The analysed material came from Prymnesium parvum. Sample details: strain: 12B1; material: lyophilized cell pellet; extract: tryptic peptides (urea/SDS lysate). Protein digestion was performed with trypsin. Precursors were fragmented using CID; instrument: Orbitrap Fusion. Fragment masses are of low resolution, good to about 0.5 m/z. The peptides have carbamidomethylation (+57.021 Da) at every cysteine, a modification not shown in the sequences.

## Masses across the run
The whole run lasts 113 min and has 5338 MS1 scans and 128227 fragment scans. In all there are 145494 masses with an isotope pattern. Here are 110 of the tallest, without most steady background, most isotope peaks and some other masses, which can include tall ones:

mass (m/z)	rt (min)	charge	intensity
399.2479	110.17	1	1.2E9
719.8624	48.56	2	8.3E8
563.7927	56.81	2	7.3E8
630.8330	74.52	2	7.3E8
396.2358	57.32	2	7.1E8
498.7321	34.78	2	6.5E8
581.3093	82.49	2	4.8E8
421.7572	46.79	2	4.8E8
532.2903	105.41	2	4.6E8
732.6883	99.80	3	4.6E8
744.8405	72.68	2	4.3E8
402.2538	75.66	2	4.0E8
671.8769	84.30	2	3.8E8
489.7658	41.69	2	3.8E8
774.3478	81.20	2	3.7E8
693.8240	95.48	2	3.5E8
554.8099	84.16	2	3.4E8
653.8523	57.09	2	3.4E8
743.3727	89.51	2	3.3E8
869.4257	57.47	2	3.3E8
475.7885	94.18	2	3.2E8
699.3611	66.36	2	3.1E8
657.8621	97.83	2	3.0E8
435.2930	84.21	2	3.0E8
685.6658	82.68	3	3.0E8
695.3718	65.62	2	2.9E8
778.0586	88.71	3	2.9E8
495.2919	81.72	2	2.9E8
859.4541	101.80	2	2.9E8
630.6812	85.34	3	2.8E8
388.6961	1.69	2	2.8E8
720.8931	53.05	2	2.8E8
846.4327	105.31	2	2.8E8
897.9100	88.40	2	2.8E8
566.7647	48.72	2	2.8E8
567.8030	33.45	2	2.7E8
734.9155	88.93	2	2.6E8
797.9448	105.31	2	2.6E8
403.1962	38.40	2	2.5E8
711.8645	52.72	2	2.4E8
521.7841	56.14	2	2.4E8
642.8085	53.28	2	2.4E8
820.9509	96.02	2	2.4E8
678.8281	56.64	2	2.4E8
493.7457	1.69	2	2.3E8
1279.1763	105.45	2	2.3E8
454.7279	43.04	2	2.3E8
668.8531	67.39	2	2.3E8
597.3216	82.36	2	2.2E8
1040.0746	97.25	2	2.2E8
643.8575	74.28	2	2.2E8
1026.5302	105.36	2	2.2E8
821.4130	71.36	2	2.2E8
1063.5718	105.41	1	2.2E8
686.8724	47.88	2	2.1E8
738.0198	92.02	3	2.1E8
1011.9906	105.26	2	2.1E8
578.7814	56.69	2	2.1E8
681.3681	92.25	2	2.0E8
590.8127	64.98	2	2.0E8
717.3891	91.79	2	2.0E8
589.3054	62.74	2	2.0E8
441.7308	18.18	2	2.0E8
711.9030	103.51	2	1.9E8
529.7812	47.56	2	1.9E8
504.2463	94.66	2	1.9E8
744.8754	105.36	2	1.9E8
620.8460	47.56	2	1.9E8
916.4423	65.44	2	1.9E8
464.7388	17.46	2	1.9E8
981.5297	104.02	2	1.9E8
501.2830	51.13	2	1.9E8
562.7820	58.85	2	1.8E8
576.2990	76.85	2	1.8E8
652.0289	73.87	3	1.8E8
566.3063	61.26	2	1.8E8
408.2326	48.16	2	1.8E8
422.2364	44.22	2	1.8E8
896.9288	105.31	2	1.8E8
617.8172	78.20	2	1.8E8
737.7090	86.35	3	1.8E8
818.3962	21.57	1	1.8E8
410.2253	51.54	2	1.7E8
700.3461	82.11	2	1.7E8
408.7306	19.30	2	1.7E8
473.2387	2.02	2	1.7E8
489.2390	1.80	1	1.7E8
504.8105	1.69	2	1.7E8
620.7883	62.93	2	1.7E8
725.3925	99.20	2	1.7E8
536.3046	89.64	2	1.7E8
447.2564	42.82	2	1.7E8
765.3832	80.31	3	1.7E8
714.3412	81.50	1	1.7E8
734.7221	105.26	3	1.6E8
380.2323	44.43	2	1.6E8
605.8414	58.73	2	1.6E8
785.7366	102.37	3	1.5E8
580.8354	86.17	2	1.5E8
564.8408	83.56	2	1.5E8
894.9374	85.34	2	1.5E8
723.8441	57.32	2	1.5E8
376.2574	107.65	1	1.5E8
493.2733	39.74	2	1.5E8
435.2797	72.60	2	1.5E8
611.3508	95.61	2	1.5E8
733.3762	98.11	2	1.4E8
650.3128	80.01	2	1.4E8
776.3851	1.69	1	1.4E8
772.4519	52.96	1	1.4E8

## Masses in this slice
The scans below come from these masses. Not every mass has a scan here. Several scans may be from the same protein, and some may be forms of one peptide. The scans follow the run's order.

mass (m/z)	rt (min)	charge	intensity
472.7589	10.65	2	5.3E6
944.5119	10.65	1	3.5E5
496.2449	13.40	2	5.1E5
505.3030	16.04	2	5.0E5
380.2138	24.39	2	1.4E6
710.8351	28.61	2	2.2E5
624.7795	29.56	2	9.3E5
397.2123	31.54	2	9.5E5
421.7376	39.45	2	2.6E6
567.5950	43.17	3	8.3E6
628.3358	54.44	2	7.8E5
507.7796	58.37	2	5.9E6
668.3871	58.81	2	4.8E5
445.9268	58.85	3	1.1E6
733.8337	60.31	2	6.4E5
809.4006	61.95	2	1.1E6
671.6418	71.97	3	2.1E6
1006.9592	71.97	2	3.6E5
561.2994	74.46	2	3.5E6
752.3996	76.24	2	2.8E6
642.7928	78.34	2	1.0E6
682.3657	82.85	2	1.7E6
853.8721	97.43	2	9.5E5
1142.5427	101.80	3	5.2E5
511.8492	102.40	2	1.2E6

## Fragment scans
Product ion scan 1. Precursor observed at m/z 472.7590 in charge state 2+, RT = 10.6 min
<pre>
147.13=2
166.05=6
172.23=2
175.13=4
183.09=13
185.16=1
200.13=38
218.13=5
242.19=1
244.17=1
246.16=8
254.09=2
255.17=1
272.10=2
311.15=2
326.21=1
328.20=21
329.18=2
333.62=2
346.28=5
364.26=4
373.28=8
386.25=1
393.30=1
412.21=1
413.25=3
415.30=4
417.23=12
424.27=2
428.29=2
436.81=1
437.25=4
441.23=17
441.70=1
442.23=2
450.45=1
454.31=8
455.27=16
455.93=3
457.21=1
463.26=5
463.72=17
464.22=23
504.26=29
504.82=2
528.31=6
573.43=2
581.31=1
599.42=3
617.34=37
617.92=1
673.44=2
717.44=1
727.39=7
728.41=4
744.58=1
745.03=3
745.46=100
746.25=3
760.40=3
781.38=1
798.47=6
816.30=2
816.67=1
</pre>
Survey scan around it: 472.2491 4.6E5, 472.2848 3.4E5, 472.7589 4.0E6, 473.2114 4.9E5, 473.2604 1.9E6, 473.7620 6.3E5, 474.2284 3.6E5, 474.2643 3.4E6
ID: AQQLSAQAK 0.99
Peak annotations:
m/z 183.09: b2-NH3
m/z 200.13: b2
m/z 218.13: y2
m/z 311.15: b3-NH3
m/z 328.20: b3
m/z 346.28: y3
m/z 373.28: y7++
m/z 413.25: a4
m/z 417.23: y4
m/z 424.27: b4-NH3
m/z 437.25: y8++
m/z 441.23: b4
m/z 463.72: precursor-H2O++
m/z 504.26: y5
m/z 528.31: b5
m/z 617.34: y6
m/z 745.46: y7
m/z 798.47: b8

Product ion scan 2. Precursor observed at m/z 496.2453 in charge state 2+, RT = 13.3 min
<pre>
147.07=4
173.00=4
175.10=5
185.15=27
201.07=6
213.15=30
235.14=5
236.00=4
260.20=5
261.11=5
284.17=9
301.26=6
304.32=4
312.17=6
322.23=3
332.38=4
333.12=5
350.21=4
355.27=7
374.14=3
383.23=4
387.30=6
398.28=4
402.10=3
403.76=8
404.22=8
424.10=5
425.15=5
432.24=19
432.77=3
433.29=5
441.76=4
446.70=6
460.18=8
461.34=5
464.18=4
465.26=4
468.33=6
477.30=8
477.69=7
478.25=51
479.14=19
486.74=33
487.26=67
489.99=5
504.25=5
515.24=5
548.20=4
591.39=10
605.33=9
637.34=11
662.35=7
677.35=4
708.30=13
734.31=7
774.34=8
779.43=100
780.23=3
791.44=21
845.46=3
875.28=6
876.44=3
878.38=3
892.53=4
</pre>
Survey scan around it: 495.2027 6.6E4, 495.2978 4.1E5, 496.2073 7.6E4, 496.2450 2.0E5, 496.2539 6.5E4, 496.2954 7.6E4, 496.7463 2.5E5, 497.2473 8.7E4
ID: VIAACGSDAK 0.99
Peak annotations:
m/z 147.07: y1
m/z 185.15: a2
m/z 213.15: b2
m/z 284.17: b3
m/z 333.12: y3
m/z 355.27: b4
m/z 477.30: y5
m/z 487.26: precursor-H2O++
m/z 515.24: b5
m/z 637.34: y6
m/z 708.30: y7
m/z 774.34: b8
m/z 779.43: y8
m/z 780.23: y8 isotope
m/z 845.46: b9
m/z 892.53: y9

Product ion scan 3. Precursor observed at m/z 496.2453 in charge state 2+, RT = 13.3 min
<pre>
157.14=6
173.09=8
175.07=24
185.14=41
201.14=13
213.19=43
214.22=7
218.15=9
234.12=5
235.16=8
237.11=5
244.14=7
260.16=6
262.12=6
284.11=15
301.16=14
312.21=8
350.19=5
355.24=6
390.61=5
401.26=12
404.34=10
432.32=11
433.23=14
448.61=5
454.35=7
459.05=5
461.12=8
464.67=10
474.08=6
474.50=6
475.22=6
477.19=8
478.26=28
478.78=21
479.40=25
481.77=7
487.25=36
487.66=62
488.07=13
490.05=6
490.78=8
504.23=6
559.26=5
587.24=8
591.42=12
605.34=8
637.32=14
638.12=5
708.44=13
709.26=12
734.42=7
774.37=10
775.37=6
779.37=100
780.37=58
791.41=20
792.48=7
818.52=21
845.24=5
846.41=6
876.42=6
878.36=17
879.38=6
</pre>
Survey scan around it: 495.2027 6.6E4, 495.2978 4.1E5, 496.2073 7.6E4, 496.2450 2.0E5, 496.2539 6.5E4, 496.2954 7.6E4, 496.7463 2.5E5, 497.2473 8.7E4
The same precursor as scan 2 and at about the same time. Shared peaks include scan 2's b2, b3, b4, b8, y5, y6, y7 and y8.
ID: VIAACGSDAK 0.99
Peak annotations:
m/z 185.14: a2
m/z 201.14: y2-NH3
m/z 213.19: b2
m/z 218.15: y2
m/z 284.11: b3
m/z 355.24: b4
m/z 477.19: y5
m/z 487.66: precursor-H2O++
m/z 637.32: y6
m/z 638.12: y6 isotope
m/z 708.44: y7
m/z 774.37: b8
m/z 775.37: b8 isotope
m/z 779.37: y8
m/z 780.37: y8 isotope

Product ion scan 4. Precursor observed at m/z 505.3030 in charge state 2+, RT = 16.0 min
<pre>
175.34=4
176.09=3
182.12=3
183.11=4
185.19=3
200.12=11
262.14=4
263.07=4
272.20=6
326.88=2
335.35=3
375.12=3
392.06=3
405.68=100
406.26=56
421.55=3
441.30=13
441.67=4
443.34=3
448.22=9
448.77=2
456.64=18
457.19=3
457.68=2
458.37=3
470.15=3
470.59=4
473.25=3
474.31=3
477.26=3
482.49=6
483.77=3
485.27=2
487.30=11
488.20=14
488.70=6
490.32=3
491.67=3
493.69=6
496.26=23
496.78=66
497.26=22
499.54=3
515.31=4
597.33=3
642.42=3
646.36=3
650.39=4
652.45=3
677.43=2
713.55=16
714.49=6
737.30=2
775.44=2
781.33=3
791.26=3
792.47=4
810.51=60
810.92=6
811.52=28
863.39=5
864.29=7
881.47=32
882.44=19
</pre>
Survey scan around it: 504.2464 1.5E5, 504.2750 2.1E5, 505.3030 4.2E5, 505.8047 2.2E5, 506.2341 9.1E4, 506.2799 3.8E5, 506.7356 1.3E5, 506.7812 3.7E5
ID: KAPPLPASTK 0.99
Peak annotations:
m/z 182.12: b2-H2O
m/z 183.11: b2-NH3
m/z 200.12: b2
m/z 335.35: y3
m/z 405.68: y8++
m/z 406.26: y4
m/z 441.30: y9++
m/z 485.27: y5-H2O
m/z 490.32: b5-NH3
m/z 496.78: precursor-H2O++
m/z 713.55: y7
m/z 714.49: y7 isotope
m/z 792.47: y8-H2O
m/z 810.51: y8
m/z 881.47: y9
m/z 882.44: y9 isotope

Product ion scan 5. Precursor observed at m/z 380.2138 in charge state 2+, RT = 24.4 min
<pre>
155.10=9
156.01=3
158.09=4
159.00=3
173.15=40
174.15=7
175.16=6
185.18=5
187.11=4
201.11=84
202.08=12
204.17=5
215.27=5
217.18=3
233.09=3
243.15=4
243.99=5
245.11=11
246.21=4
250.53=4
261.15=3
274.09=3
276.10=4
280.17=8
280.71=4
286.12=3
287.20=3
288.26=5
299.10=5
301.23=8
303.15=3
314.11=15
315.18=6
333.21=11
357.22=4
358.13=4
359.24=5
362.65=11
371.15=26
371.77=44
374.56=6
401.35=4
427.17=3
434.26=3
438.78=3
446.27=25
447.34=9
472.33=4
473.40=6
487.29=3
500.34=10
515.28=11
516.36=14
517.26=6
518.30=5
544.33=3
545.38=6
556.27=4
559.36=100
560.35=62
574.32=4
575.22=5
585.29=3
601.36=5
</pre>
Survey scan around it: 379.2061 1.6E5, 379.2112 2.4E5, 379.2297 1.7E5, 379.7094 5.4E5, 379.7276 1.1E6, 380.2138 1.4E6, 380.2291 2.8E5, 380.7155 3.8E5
ID: AEILEGK 0.85; AELLEGK 0.05
Peak annotations (best match):
m/z 173.15: a2
m/z 187.11: y2-NH3
m/z 201.11: b2
m/z 204.17: y2
m/z 280.17: y5++
m/z 314.11: b3
m/z 333.21: y3
m/z 371.15: precursor-H2O++
m/z 446.27: y4
m/z 447.34: y4 isotope
m/z 556.27: b5
m/z 559.36: y5

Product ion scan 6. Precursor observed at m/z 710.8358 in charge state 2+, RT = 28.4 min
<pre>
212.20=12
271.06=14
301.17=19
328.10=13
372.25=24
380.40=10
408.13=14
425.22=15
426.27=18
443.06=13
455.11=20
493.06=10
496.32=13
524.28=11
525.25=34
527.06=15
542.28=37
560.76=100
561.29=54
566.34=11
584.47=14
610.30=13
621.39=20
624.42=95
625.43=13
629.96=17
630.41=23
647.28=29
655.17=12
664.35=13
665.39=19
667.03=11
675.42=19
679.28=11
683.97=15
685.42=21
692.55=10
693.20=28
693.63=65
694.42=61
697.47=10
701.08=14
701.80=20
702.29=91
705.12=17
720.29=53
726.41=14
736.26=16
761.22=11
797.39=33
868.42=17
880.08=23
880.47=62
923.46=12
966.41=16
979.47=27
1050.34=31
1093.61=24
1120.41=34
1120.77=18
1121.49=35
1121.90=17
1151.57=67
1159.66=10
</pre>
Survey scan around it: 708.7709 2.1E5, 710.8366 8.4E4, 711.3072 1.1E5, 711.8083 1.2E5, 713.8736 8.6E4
ID: N[+0.9840]GQPGPSSAPPPADK 0.40; NGQ[+0.9840]PGPSSAPPPADK 0.10
Peak annotations (best match):
m/z 301.17: b3
m/z 455.11: b5
m/z 524.28: a6
m/z 527.06: y5
m/z 560.76: y12++
m/z 621.39: b7-H2O
m/z 624.42: y6
m/z 625.43: y6 isotope
m/z 702.29: precursor-H2O++
m/z 726.41: b8
m/z 797.39: b9
m/z 966.41: y10
m/z 1120.41: y12
m/z 1159.66: b13

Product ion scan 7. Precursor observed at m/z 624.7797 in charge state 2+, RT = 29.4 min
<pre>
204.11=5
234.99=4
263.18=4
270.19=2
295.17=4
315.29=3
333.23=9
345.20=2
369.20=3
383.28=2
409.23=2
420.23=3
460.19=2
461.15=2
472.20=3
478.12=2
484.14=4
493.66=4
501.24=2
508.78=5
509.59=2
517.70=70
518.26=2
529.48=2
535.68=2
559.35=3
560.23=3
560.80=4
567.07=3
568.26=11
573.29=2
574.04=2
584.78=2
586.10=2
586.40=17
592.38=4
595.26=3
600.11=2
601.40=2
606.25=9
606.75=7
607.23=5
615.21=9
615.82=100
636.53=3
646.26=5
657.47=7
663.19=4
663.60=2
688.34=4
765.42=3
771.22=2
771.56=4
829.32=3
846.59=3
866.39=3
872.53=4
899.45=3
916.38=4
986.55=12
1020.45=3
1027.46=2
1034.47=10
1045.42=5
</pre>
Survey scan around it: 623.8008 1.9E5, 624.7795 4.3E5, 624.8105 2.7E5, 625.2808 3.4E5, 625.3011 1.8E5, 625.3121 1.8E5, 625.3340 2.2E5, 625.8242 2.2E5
ID: [+42.0106]-ATPATEDTSEGK 0.99
Peak annotations:
m/z 204.11: y2
m/z 333.23: y3
m/z 420.23: y4
m/z 484.14: b5
m/z 517.70: y10++
m/z 568.26: y11++
m/z 595.26: b6-H2O
m/z 615.82: precursor-H2O++
m/z 765.42: y7
m/z 829.32: b8
m/z 866.39: y8
m/z 916.38: b9
m/z 1027.46: b10-H2O
m/z 1034.47: y10
m/z 1045.42: b10

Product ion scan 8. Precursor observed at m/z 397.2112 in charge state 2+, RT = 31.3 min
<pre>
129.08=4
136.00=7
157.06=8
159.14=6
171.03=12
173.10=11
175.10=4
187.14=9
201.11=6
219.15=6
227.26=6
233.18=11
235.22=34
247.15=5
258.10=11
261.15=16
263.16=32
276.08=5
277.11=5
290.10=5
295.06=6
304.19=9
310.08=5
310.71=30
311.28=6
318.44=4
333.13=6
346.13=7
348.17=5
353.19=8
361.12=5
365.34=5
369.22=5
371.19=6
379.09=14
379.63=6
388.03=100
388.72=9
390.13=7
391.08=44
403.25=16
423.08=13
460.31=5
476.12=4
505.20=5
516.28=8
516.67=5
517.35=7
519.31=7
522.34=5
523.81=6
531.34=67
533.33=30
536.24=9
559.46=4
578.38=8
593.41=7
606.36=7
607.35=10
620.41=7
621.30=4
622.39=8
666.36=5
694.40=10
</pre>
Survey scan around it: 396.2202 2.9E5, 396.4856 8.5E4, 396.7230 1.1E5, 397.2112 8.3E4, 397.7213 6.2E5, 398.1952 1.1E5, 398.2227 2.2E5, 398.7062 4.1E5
ID: not identified

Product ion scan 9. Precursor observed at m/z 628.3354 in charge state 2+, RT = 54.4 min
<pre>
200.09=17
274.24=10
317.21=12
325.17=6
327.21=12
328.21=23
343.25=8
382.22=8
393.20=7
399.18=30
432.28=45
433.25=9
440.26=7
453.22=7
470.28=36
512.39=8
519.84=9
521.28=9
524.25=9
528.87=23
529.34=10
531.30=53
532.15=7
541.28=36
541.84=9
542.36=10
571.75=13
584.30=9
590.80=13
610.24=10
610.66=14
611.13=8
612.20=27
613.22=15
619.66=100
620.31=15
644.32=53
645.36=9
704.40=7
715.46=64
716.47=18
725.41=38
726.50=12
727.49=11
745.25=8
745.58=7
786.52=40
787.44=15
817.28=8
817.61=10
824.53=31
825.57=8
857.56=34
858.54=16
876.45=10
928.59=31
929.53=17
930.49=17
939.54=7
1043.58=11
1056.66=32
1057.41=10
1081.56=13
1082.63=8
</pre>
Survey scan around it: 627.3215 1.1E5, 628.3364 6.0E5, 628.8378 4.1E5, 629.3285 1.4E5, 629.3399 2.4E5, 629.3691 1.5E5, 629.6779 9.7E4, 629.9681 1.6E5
ID: AQQAAAAIVDAAR 0.99
Peak annotations:
m/z 200.09: b2
m/z 317.21: y3
m/z 328.21: b3
m/z 382.22: b4-NH3
m/z 399.18: b4
m/z 432.28: y4
m/z 433.25: y4 isotope
m/z 453.22: b5-NH3
m/z 470.28: b5
m/z 524.25: b6-NH3
m/z 528.87: y11++
m/z 531.30: y5
m/z 532.15: y5 isotope
m/z 541.28: b6
m/z 619.66: precursor-H2O++
m/z 644.32: y6
m/z 645.36: y6 isotope
m/z 715.46: y7
m/z 716.47: y7 isotope
m/z 725.41: b8
m/z 726.50: b8 isotope
m/z 786.52: y8
m/z 787.44: y8 isotope
m/z 824.53: b9
m/z 825.57: b9 isotope
m/z 857.56: y9
m/z 858.54: y9 isotope
m/z 928.59: y10
m/z 929.53: y10 isotope
m/z 939.54: b10
m/z 1056.66: y11
m/z 1081.56: b12
m/z 1082.63: b12 isotope

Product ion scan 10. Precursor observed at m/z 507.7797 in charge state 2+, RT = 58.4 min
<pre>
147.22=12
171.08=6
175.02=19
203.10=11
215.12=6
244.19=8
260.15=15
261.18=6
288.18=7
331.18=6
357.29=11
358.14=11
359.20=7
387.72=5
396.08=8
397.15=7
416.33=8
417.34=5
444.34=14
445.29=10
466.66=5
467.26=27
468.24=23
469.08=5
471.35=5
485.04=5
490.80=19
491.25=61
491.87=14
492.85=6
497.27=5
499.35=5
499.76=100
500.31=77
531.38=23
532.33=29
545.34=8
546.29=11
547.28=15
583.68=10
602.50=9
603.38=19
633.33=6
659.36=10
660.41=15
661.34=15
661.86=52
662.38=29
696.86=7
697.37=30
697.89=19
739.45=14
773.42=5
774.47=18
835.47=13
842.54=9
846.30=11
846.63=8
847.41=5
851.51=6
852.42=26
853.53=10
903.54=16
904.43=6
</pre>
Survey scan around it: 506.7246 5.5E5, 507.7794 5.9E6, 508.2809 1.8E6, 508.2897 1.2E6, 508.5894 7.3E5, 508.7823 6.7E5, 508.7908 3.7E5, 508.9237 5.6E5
ID: unknown

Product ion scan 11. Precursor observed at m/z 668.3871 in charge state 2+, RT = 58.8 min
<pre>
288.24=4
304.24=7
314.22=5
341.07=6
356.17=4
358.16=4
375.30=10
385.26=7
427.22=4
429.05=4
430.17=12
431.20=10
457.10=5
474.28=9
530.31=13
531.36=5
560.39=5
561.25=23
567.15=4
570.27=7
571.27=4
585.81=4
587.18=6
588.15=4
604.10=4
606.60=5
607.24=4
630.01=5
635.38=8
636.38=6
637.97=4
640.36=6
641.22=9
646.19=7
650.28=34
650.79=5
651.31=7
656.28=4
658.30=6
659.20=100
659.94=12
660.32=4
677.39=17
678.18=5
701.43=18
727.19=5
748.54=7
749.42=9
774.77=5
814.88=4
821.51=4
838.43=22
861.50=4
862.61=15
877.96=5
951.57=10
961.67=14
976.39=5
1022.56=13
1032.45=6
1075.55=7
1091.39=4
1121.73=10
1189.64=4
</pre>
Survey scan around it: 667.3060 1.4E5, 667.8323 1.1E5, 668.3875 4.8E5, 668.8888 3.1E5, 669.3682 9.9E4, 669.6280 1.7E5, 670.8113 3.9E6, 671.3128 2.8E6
ID: TIVALHNLVNNK 0.99
Peak annotations:
m/z 314.22: b3
m/z 358.16: y3-NH3
m/z 375.30: y3
m/z 385.26: b4
m/z 474.28: y4
m/z 561.25: y10++
m/z 570.27: y5-NH3
m/z 571.27: y5-NH3 isotope
m/z 635.38: b6
m/z 659.20: precursor-H2O++
m/z 701.43: y6
m/z 749.42: b7
m/z 821.51: y7-NH3
m/z 838.43: y7
m/z 862.61: b8
m/z 951.57: y8
m/z 961.67: b9
m/z 1022.56: y9
m/z 1075.55: b10
m/z 1121.73: y10
m/z 1189.64: b11

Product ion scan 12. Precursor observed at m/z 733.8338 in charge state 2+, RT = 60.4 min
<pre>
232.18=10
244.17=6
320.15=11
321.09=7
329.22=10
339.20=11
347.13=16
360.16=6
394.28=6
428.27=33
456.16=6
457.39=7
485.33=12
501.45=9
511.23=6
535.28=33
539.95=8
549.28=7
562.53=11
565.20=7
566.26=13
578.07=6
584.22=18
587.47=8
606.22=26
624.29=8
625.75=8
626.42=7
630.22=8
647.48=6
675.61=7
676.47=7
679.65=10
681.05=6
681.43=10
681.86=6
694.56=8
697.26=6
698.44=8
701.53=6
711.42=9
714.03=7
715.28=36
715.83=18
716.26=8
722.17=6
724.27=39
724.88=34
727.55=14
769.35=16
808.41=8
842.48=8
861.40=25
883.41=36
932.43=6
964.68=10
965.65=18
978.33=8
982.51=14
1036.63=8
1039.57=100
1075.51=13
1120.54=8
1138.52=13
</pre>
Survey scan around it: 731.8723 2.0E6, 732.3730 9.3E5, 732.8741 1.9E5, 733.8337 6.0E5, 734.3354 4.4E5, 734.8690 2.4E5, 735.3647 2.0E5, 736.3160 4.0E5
ID: GAEAVGVNYAGMDGR 0.99
Peak annotations:
m/z 232.18: y2
m/z 329.22: b4
m/z 347.13: y3
m/z 428.27: b5
m/z 457.39: a6
m/z 485.33: b6
m/z 535.28: y5
m/z 566.26: b7-H2O
m/z 584.22: b7
m/z 606.22: y6
m/z 681.43: b8-NH3
m/z 698.44: b8
m/z 724.88: precursor-H2O++
m/z 769.35: y7
m/z 861.40: b9
m/z 883.41: y8
m/z 932.43: b10
m/z 982.51: y9
m/z 1039.57: y10
m/z 1120.54: b12
m/z 1138.52: y11

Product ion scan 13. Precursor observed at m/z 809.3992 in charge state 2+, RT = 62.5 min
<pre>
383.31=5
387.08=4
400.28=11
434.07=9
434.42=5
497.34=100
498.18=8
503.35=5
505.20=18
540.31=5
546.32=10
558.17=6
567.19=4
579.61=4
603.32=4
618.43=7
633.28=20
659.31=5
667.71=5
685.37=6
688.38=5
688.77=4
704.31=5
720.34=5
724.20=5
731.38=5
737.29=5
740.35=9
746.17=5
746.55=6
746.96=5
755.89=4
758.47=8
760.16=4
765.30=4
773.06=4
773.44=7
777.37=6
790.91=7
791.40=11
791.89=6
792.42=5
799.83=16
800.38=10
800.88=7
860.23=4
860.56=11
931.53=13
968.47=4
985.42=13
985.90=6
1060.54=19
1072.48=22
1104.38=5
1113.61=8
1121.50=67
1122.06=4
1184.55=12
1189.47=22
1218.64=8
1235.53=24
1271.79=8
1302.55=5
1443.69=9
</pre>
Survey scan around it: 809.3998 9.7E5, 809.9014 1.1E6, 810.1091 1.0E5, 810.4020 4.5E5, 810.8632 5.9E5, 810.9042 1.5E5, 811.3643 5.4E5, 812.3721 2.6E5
ID: SEVLEEANLQASEAK 0.99
Peak annotations:
m/z 434.07: y4
m/z 505.20: y5
m/z 540.31: b5-H2O
m/z 558.17: b5
m/z 633.28: y6
m/z 659.31: a6
m/z 740.35: b7-H2O
m/z 746.55: y7
m/z 758.47: b7
m/z 800.38: precursor-H2O++
m/z 860.56: y8
m/z 931.53: y9
m/z 968.47: b9-NH3
m/z 985.42: b9
m/z 1060.54: y10
m/z 1113.61: b10
m/z 1184.55: b11
m/z 1189.47: y11
m/z 1271.79: b12
m/z 1302.55: y12
m/z 1443.69: a14

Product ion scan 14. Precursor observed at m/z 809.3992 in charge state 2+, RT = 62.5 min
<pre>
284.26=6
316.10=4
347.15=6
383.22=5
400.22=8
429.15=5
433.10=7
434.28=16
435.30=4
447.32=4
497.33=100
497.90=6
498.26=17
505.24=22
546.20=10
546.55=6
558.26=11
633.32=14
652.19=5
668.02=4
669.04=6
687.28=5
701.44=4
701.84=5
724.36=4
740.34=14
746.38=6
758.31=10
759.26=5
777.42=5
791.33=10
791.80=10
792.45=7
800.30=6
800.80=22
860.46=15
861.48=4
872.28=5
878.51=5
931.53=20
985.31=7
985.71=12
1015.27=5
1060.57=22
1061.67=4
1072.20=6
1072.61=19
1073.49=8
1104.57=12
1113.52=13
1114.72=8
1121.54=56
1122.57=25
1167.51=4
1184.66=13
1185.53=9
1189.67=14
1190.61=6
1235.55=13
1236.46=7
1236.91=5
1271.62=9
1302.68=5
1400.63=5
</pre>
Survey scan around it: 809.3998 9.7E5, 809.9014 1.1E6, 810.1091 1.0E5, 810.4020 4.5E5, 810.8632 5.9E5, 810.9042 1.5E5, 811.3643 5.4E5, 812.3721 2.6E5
Same precursor as scan 13 and at about the same time. Recurring here: scan 13's y5, y6, y7, y8, y9, y10, y11 and y12.
ID: SEVLEEANLQASEAK 0.99
Peak annotations:
m/z 316.10: b3
m/z 347.15: y3
m/z 429.15: b4
m/z 434.28: y4
m/z 435.30: y4 isotope
m/z 505.24: y5
m/z 558.26: b5
m/z 633.32: y6
m/z 687.28: b6
m/z 701.44: y13++
m/z 740.34: b7-H2O
m/z 746.38: y7
m/z 758.31: b7
m/z 759.26: b7 isotope
m/z 860.46: y8
m/z 861.48: y8 isotope
m/z 872.28: b8
m/z 931.53: y9
m/z 1060.57: y10
m/z 1061.67: y10 isotope
m/z 1113.52: b10
m/z 1114.72: b10 isotope
m/z 1167.51: b11-NH3
m/z 1184.66: b11
m/z 1185.53: b11 isotope
m/z 1189.67: y11
m/z 1190.61: y11 isotope
m/z 1271.62: b12
m/z 1302.68: y12
m/z 1400.63: b13

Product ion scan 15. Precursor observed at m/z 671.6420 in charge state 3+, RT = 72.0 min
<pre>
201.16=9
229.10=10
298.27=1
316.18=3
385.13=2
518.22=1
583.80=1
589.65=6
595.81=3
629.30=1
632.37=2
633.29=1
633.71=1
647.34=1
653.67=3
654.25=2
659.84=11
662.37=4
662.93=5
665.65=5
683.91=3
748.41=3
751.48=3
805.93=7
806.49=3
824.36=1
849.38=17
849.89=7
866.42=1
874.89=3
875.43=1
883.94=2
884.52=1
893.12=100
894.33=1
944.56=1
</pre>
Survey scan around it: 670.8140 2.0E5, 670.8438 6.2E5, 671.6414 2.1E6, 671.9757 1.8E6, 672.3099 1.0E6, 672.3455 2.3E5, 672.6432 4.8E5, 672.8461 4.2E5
ID: DLSSDETNAFLQEQCKK 0.90
Peak annotations:
m/z 201.16: a2
m/z 229.10: b2
m/z 316.18: b3
m/z 595.81: y15+++
m/z 683.91: y11++
m/z 805.93: y13++
m/z 849.38: y14++
m/z 883.94: y15-H2O++
m/z 893.12: y15++

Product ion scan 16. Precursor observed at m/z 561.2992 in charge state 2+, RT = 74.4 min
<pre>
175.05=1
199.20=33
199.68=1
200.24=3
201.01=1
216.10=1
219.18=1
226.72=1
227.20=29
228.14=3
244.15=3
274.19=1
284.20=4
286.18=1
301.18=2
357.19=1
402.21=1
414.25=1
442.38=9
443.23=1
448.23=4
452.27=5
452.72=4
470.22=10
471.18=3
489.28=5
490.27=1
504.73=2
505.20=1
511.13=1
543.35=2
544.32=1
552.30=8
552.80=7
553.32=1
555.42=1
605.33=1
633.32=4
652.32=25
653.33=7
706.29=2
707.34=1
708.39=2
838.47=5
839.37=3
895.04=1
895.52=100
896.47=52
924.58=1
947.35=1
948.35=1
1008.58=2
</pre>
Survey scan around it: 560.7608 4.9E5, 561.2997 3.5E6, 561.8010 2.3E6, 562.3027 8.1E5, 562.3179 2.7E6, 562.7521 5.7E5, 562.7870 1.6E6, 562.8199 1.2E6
ID: LIGWYSTGPK 0.99
Peak annotations:
m/z 199.20: a2
m/z 227.20: b2
m/z 244.15: y2
m/z 442.38: a4
m/z 448.23: y8++
m/z 452.27: b4-H2O
m/z 470.22: b4
m/z 489.28: y5
m/z 490.27: y5 isotope
m/z 504.73: y9++
m/z 552.30: precursor-H2O++
m/z 633.32: b5
m/z 652.32: y6
m/z 653.33: y6 isotope
m/z 838.47: y7
m/z 839.37: y7 isotope
m/z 895.52: y8
m/z 896.47: y8 isotope

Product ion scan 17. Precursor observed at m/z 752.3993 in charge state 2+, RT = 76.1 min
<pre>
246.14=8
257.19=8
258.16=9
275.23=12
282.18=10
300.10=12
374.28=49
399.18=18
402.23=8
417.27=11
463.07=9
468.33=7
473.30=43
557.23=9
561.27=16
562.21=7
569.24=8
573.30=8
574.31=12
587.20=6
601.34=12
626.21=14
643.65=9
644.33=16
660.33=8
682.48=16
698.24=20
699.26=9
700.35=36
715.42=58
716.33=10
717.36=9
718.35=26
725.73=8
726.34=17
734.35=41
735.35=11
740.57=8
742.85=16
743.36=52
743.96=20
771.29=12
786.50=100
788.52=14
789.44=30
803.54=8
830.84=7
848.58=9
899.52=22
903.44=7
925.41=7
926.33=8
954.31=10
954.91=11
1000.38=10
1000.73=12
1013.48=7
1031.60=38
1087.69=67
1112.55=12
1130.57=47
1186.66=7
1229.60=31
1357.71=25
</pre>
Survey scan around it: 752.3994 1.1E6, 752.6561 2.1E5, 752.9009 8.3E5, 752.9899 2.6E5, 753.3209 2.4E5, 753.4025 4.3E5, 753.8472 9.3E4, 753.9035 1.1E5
ID: DTTVSTLANQVVQK 0.99
Peak annotations:
m/z 257.19: y2-H2O
m/z 258.16: y2-NH3
m/z 275.23: y2
m/z 300.10: b3-H2O
m/z 374.28: y3
m/z 399.18: b4-H2O
m/z 417.27: b4
m/z 473.30: y4
m/z 587.20: b6-H2O
m/z 601.34: y5
m/z 644.33: y12++
m/z 700.35: b7-H2O
m/z 715.42: y6
m/z 716.33: y6 isotope
m/z 718.35: b7
m/z 743.36: precursor-H2O++
m/z 786.50: y7
m/z 789.44: b8
m/z 899.52: y8
m/z 903.44: b9
m/z 1000.73: y9
m/z 1013.48: b10-H2O
m/z 1031.60: b10
m/z 1087.69: y10
m/z 1112.55: b11-H2O
m/z 1130.57: b11
m/z 1186.66: y11
m/z 1229.60: b12
m/z 1357.71: b13

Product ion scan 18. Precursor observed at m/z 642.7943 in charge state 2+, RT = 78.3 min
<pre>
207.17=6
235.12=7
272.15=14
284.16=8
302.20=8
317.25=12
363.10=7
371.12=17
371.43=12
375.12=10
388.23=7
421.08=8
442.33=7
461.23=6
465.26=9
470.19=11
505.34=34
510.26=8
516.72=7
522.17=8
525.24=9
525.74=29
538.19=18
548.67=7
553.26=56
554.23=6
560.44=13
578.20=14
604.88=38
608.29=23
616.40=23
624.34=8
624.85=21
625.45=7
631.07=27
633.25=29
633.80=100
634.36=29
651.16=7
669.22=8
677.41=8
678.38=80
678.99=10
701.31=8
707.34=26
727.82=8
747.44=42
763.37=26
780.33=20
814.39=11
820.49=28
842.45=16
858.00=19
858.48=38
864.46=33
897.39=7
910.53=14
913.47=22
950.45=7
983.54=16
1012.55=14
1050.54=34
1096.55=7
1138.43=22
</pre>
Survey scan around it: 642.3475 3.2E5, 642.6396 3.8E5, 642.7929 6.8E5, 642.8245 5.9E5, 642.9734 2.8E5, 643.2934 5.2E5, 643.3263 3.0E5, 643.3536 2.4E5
ID: YAWTEEPNFK 0.99
Peak annotations:
m/z 207.17: a2
m/z 235.12: b2
m/z 421.08: b3
m/z 505.34: y4
m/z 522.17: b4
m/z 525.74: y8++
m/z 633.25: b5-H2O
m/z 633.80: precursor-H2O++
m/z 763.37: y6
m/z 780.33: b6
m/z 864.46: y7
m/z 1050.54: y8
m/z 1138.43: b9

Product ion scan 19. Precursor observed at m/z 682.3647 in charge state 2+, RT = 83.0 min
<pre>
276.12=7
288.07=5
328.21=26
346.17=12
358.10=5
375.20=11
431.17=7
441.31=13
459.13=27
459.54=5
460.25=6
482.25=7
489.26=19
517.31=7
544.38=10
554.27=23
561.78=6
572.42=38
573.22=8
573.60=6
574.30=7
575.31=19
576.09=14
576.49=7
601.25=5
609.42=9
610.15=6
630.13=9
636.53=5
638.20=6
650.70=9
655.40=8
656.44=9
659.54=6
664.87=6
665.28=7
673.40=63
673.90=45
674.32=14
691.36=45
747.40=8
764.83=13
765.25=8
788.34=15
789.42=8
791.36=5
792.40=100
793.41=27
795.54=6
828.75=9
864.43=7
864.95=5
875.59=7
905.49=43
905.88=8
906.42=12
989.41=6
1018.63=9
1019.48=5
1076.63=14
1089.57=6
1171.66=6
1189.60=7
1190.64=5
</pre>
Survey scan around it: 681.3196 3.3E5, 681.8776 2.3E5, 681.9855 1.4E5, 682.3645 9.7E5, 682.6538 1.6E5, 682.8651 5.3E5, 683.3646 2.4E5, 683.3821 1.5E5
ID: LTMLLTDSNSIR 0.99
Peak annotations:
m/z 288.07: y2
m/z 328.21: b3-H2O
m/z 346.17: b3
m/z 375.20: y3
m/z 431.17: a4
m/z 441.31: b4-H2O
m/z 459.13: b4
m/z 489.26: y4
m/z 544.38: a5
m/z 554.27: b5-H2O
m/z 572.42: b5
m/z 573.22: b5 isotope
m/z 575.31: y10++
m/z 655.40: b6-H2O
m/z 691.36: y6
m/z 788.34: b7
m/z 789.42: b7 isotope
m/z 792.40: y7
m/z 793.41: y7 isotope
m/z 875.59: b8
m/z 905.49: y8
m/z 989.41: b9
m/z 1018.63: y9
m/z 1019.48: y9 isotope
m/z 1076.63: b10
m/z 1171.66: b11-H2O
m/z 1189.60: b11
m/z 1190.64: b11 isotope

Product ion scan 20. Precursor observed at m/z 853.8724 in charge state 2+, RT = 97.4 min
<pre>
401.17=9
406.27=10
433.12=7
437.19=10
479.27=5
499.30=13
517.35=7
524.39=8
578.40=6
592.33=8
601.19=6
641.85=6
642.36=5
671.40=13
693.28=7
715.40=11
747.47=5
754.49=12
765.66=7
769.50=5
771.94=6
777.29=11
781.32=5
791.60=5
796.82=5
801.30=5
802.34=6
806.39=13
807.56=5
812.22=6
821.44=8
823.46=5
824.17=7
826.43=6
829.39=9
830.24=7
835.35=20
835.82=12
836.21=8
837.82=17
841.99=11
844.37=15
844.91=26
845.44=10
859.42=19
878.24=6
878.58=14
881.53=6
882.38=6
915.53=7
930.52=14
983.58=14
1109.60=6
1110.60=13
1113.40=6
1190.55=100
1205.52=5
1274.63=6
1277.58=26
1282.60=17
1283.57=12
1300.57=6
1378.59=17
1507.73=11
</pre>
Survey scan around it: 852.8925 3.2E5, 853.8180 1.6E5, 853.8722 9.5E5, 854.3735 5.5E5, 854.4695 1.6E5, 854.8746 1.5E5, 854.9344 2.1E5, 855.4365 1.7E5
ID: AQETSPYAGMFDFSR 0.99
Peak annotations:
m/z 499.30: b5-H2O
m/z 517.35: b5
m/z 524.39: y4
m/z 671.40: y5
m/z 754.49: y13++
m/z 777.29: b7
m/z 802.34: y6
m/z 844.91: precursor-H2O++
m/z 859.42: y7
m/z 930.52: y8
m/z 1190.55: y10
m/z 1277.58: y11
m/z 1378.59: y12
m/z 1507.73: y13

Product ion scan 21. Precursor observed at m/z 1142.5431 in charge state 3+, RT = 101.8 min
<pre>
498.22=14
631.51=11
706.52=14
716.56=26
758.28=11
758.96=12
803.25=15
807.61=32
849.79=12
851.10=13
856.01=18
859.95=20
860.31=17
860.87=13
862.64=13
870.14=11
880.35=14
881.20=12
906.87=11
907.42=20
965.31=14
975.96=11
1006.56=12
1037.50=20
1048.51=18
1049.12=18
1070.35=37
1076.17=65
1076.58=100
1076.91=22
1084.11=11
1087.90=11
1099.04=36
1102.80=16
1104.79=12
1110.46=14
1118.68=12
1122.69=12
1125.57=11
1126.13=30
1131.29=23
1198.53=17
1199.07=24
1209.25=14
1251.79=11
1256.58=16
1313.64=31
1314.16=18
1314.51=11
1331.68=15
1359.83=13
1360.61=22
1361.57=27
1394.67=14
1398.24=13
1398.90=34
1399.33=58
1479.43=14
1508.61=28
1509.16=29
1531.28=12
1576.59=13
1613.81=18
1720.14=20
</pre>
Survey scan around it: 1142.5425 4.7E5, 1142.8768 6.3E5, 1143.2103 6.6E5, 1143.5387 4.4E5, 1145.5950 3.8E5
ID: RSVSQEAVGALATAAMATPATEDTSEGKADSSTSK 0.65
Peak annotations:
m/z 758.28: b7
m/z 807.61: y16++ or b17++
m/z 856.01: y17++
m/z 880.35: y9
m/z 907.42: b19++
m/z 1048.51: b22-H2O++
m/z 1209.25: b25++
m/z 1256.58: y26++
m/z 1313.64: a14
m/z 1394.67: b15-H2O
m/z 1613.81: y16

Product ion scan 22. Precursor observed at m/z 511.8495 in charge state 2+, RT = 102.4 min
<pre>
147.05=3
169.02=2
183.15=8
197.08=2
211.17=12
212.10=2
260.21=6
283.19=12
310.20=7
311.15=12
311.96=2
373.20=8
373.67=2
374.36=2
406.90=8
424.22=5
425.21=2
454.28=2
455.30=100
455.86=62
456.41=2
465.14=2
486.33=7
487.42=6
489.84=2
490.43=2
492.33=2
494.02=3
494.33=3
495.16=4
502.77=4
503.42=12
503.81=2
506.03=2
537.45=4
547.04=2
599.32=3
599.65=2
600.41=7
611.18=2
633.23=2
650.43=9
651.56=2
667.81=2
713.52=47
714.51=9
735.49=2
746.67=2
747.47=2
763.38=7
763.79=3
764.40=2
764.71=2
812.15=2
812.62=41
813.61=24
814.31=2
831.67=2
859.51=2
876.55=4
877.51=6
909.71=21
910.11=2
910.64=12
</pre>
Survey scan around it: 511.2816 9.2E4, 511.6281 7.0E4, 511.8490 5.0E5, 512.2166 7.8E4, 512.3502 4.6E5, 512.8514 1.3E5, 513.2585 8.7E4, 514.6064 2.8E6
ID: LPVNLLLLK 0.99
Peak annotations:
m/z 147.05: y1
m/z 183.15: a2
m/z 211.17: b2
m/z 260.21: y2
m/z 310.20: b3
m/z 373.20: y3
m/z 406.90: y7++
m/z 424.22: b4
m/z 425.21: b4 isotope
m/z 455.30: y8++
m/z 486.33: y4
m/z 537.45: b5
m/z 650.43: b6
m/z 651.56: b6 isotope
m/z 713.52: y6
m/z 714.51: y6 isotope
m/z 763.38: b7
m/z 812.62: y7
m/z 813.61: y7 isotope
m/z 859.51: b8-NH3
m/z 876.55: b8
m/z 909.71: y8

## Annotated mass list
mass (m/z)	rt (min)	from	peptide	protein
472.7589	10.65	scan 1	AQQLSAQAK	V-SNARE coiled-coil homology domain-containing protein (A0AB34JQJ9)
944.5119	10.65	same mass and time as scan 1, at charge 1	AQQLSAQAK	V-SNARE coiled-coil homology domain-containing protein (A0AB34JQJ9)
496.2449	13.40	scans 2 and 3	VIAACGSDAK	Enoyl reductase (ER) domain-containing protein (A0AB34K8X8)
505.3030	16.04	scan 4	KAPPLPASTK	Uncharacterized protein (A0AB34K6E7)
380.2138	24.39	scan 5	AEILEGK	V-SNARE coiled-coil homology domain-containing protein (A0AB34JQJ9)
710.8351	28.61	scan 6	N[+0.9840]GQPGPSSAPPPADK (only a guess)	V-SNARE coiled-coil homology domain-containing protein (A0AB34JQJ9), if the peptide is right
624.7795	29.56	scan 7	[+42.0106]-ATPATEDTSEGK	MPN domain-containing protein (A0AB34JZB1)
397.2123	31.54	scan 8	not assigned	-
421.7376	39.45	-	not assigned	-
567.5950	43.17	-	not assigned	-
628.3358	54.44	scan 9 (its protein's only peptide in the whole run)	AQQAAAAIVDAAR	Uncharacterized protein (A0AB34K736) (rests on one peptide)
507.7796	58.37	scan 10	not assigned	-
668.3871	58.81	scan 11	TIVALHNLVNNK	MPN domain-containing protein (A0AB34JZB1)
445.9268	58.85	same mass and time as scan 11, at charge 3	TIVALHNLVNNK	MPN domain-containing protein (A0AB34JZB1)
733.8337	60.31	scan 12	GAEAVGVNYAGMDGR	Enoyl reductase (ER) domain-containing protein (A0AB34K8X8)
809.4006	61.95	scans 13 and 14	SEVLEEANLQASEAK	Uncharacterized protein (A0AB34ILR4)
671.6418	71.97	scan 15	DLSSDETNAFLQEQCKK	Lysine--tRNA ligase (A0AB34JPL7)
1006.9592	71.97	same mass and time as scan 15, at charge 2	DLSSDETNAFLQEQCKK	Lysine--tRNA ligase (A0AB34JPL7)
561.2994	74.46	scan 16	LIGWYSTGPK	MPN domain-containing protein (A0AB34JZB1)
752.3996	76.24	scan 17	DTTVSTLANQVVQK	MPN domain-containing protein (A0AB34JZB1)
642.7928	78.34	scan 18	YAWTEEPNFK	Rubredoxin-like domain-containing protein (A0AB34JNY6)
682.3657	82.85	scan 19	LTMLLTDSNSIR	Lysine--tRNA ligase (A0AB34JPL7)
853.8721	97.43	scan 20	AQETSPYAGMFDFSR	Uncharacterized protein (A0AB34K6E7)
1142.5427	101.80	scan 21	RSVSQEAVGALATAAMATPATEDTSEGKADSSTSK (uncertain)	MPN domain-containing protein (A0AB34JZB1), if the peptide is right
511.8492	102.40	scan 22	LPVNLLLLK	Enoyl reductase (ER) domain-containing protein (A0AB34K8X8)

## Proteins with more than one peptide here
- Scans 1 and 5: 2 peptides of V-SNARE coiled-coil homology domain-containing protein (AB1Y20_018651, A0AB34JQJ9). These scans cover residues 48-63 of its 154 residues. Scan 6 may belong here too.
- Scans 2, 3, 12 and 22: 3 peptides of Enoyl reductase (ER) domain-containing protein (AB1Y20_000384, A0AB34K8X8). These scans cover residues 189-198, 206-220 and 273-281 of its 350 residues.
- Scans 4 and 20: 2 peptides of Uncharacterized protein (AB1Y20_000435, A0AB34K6E7). These scans cover residues 113-127 and 211-220 of its 331 residues.
- Scans 7, 11, 16 and 17: 4 peptides of MPN domain-containing protein (AB1Y20_014962, A0AB34JZB1). These scans cover residues 23-34, 129-138, 218-231 and 305-316 of its 357 residues. Scan 21 may belong here too.
- Scans 15 and 19: 2 peptides of Lysine--tRNA ligase (AB1Y20_018299, A0AB34JPL7). These scans cover residues 497-513 and 638-649 of its 661 residues.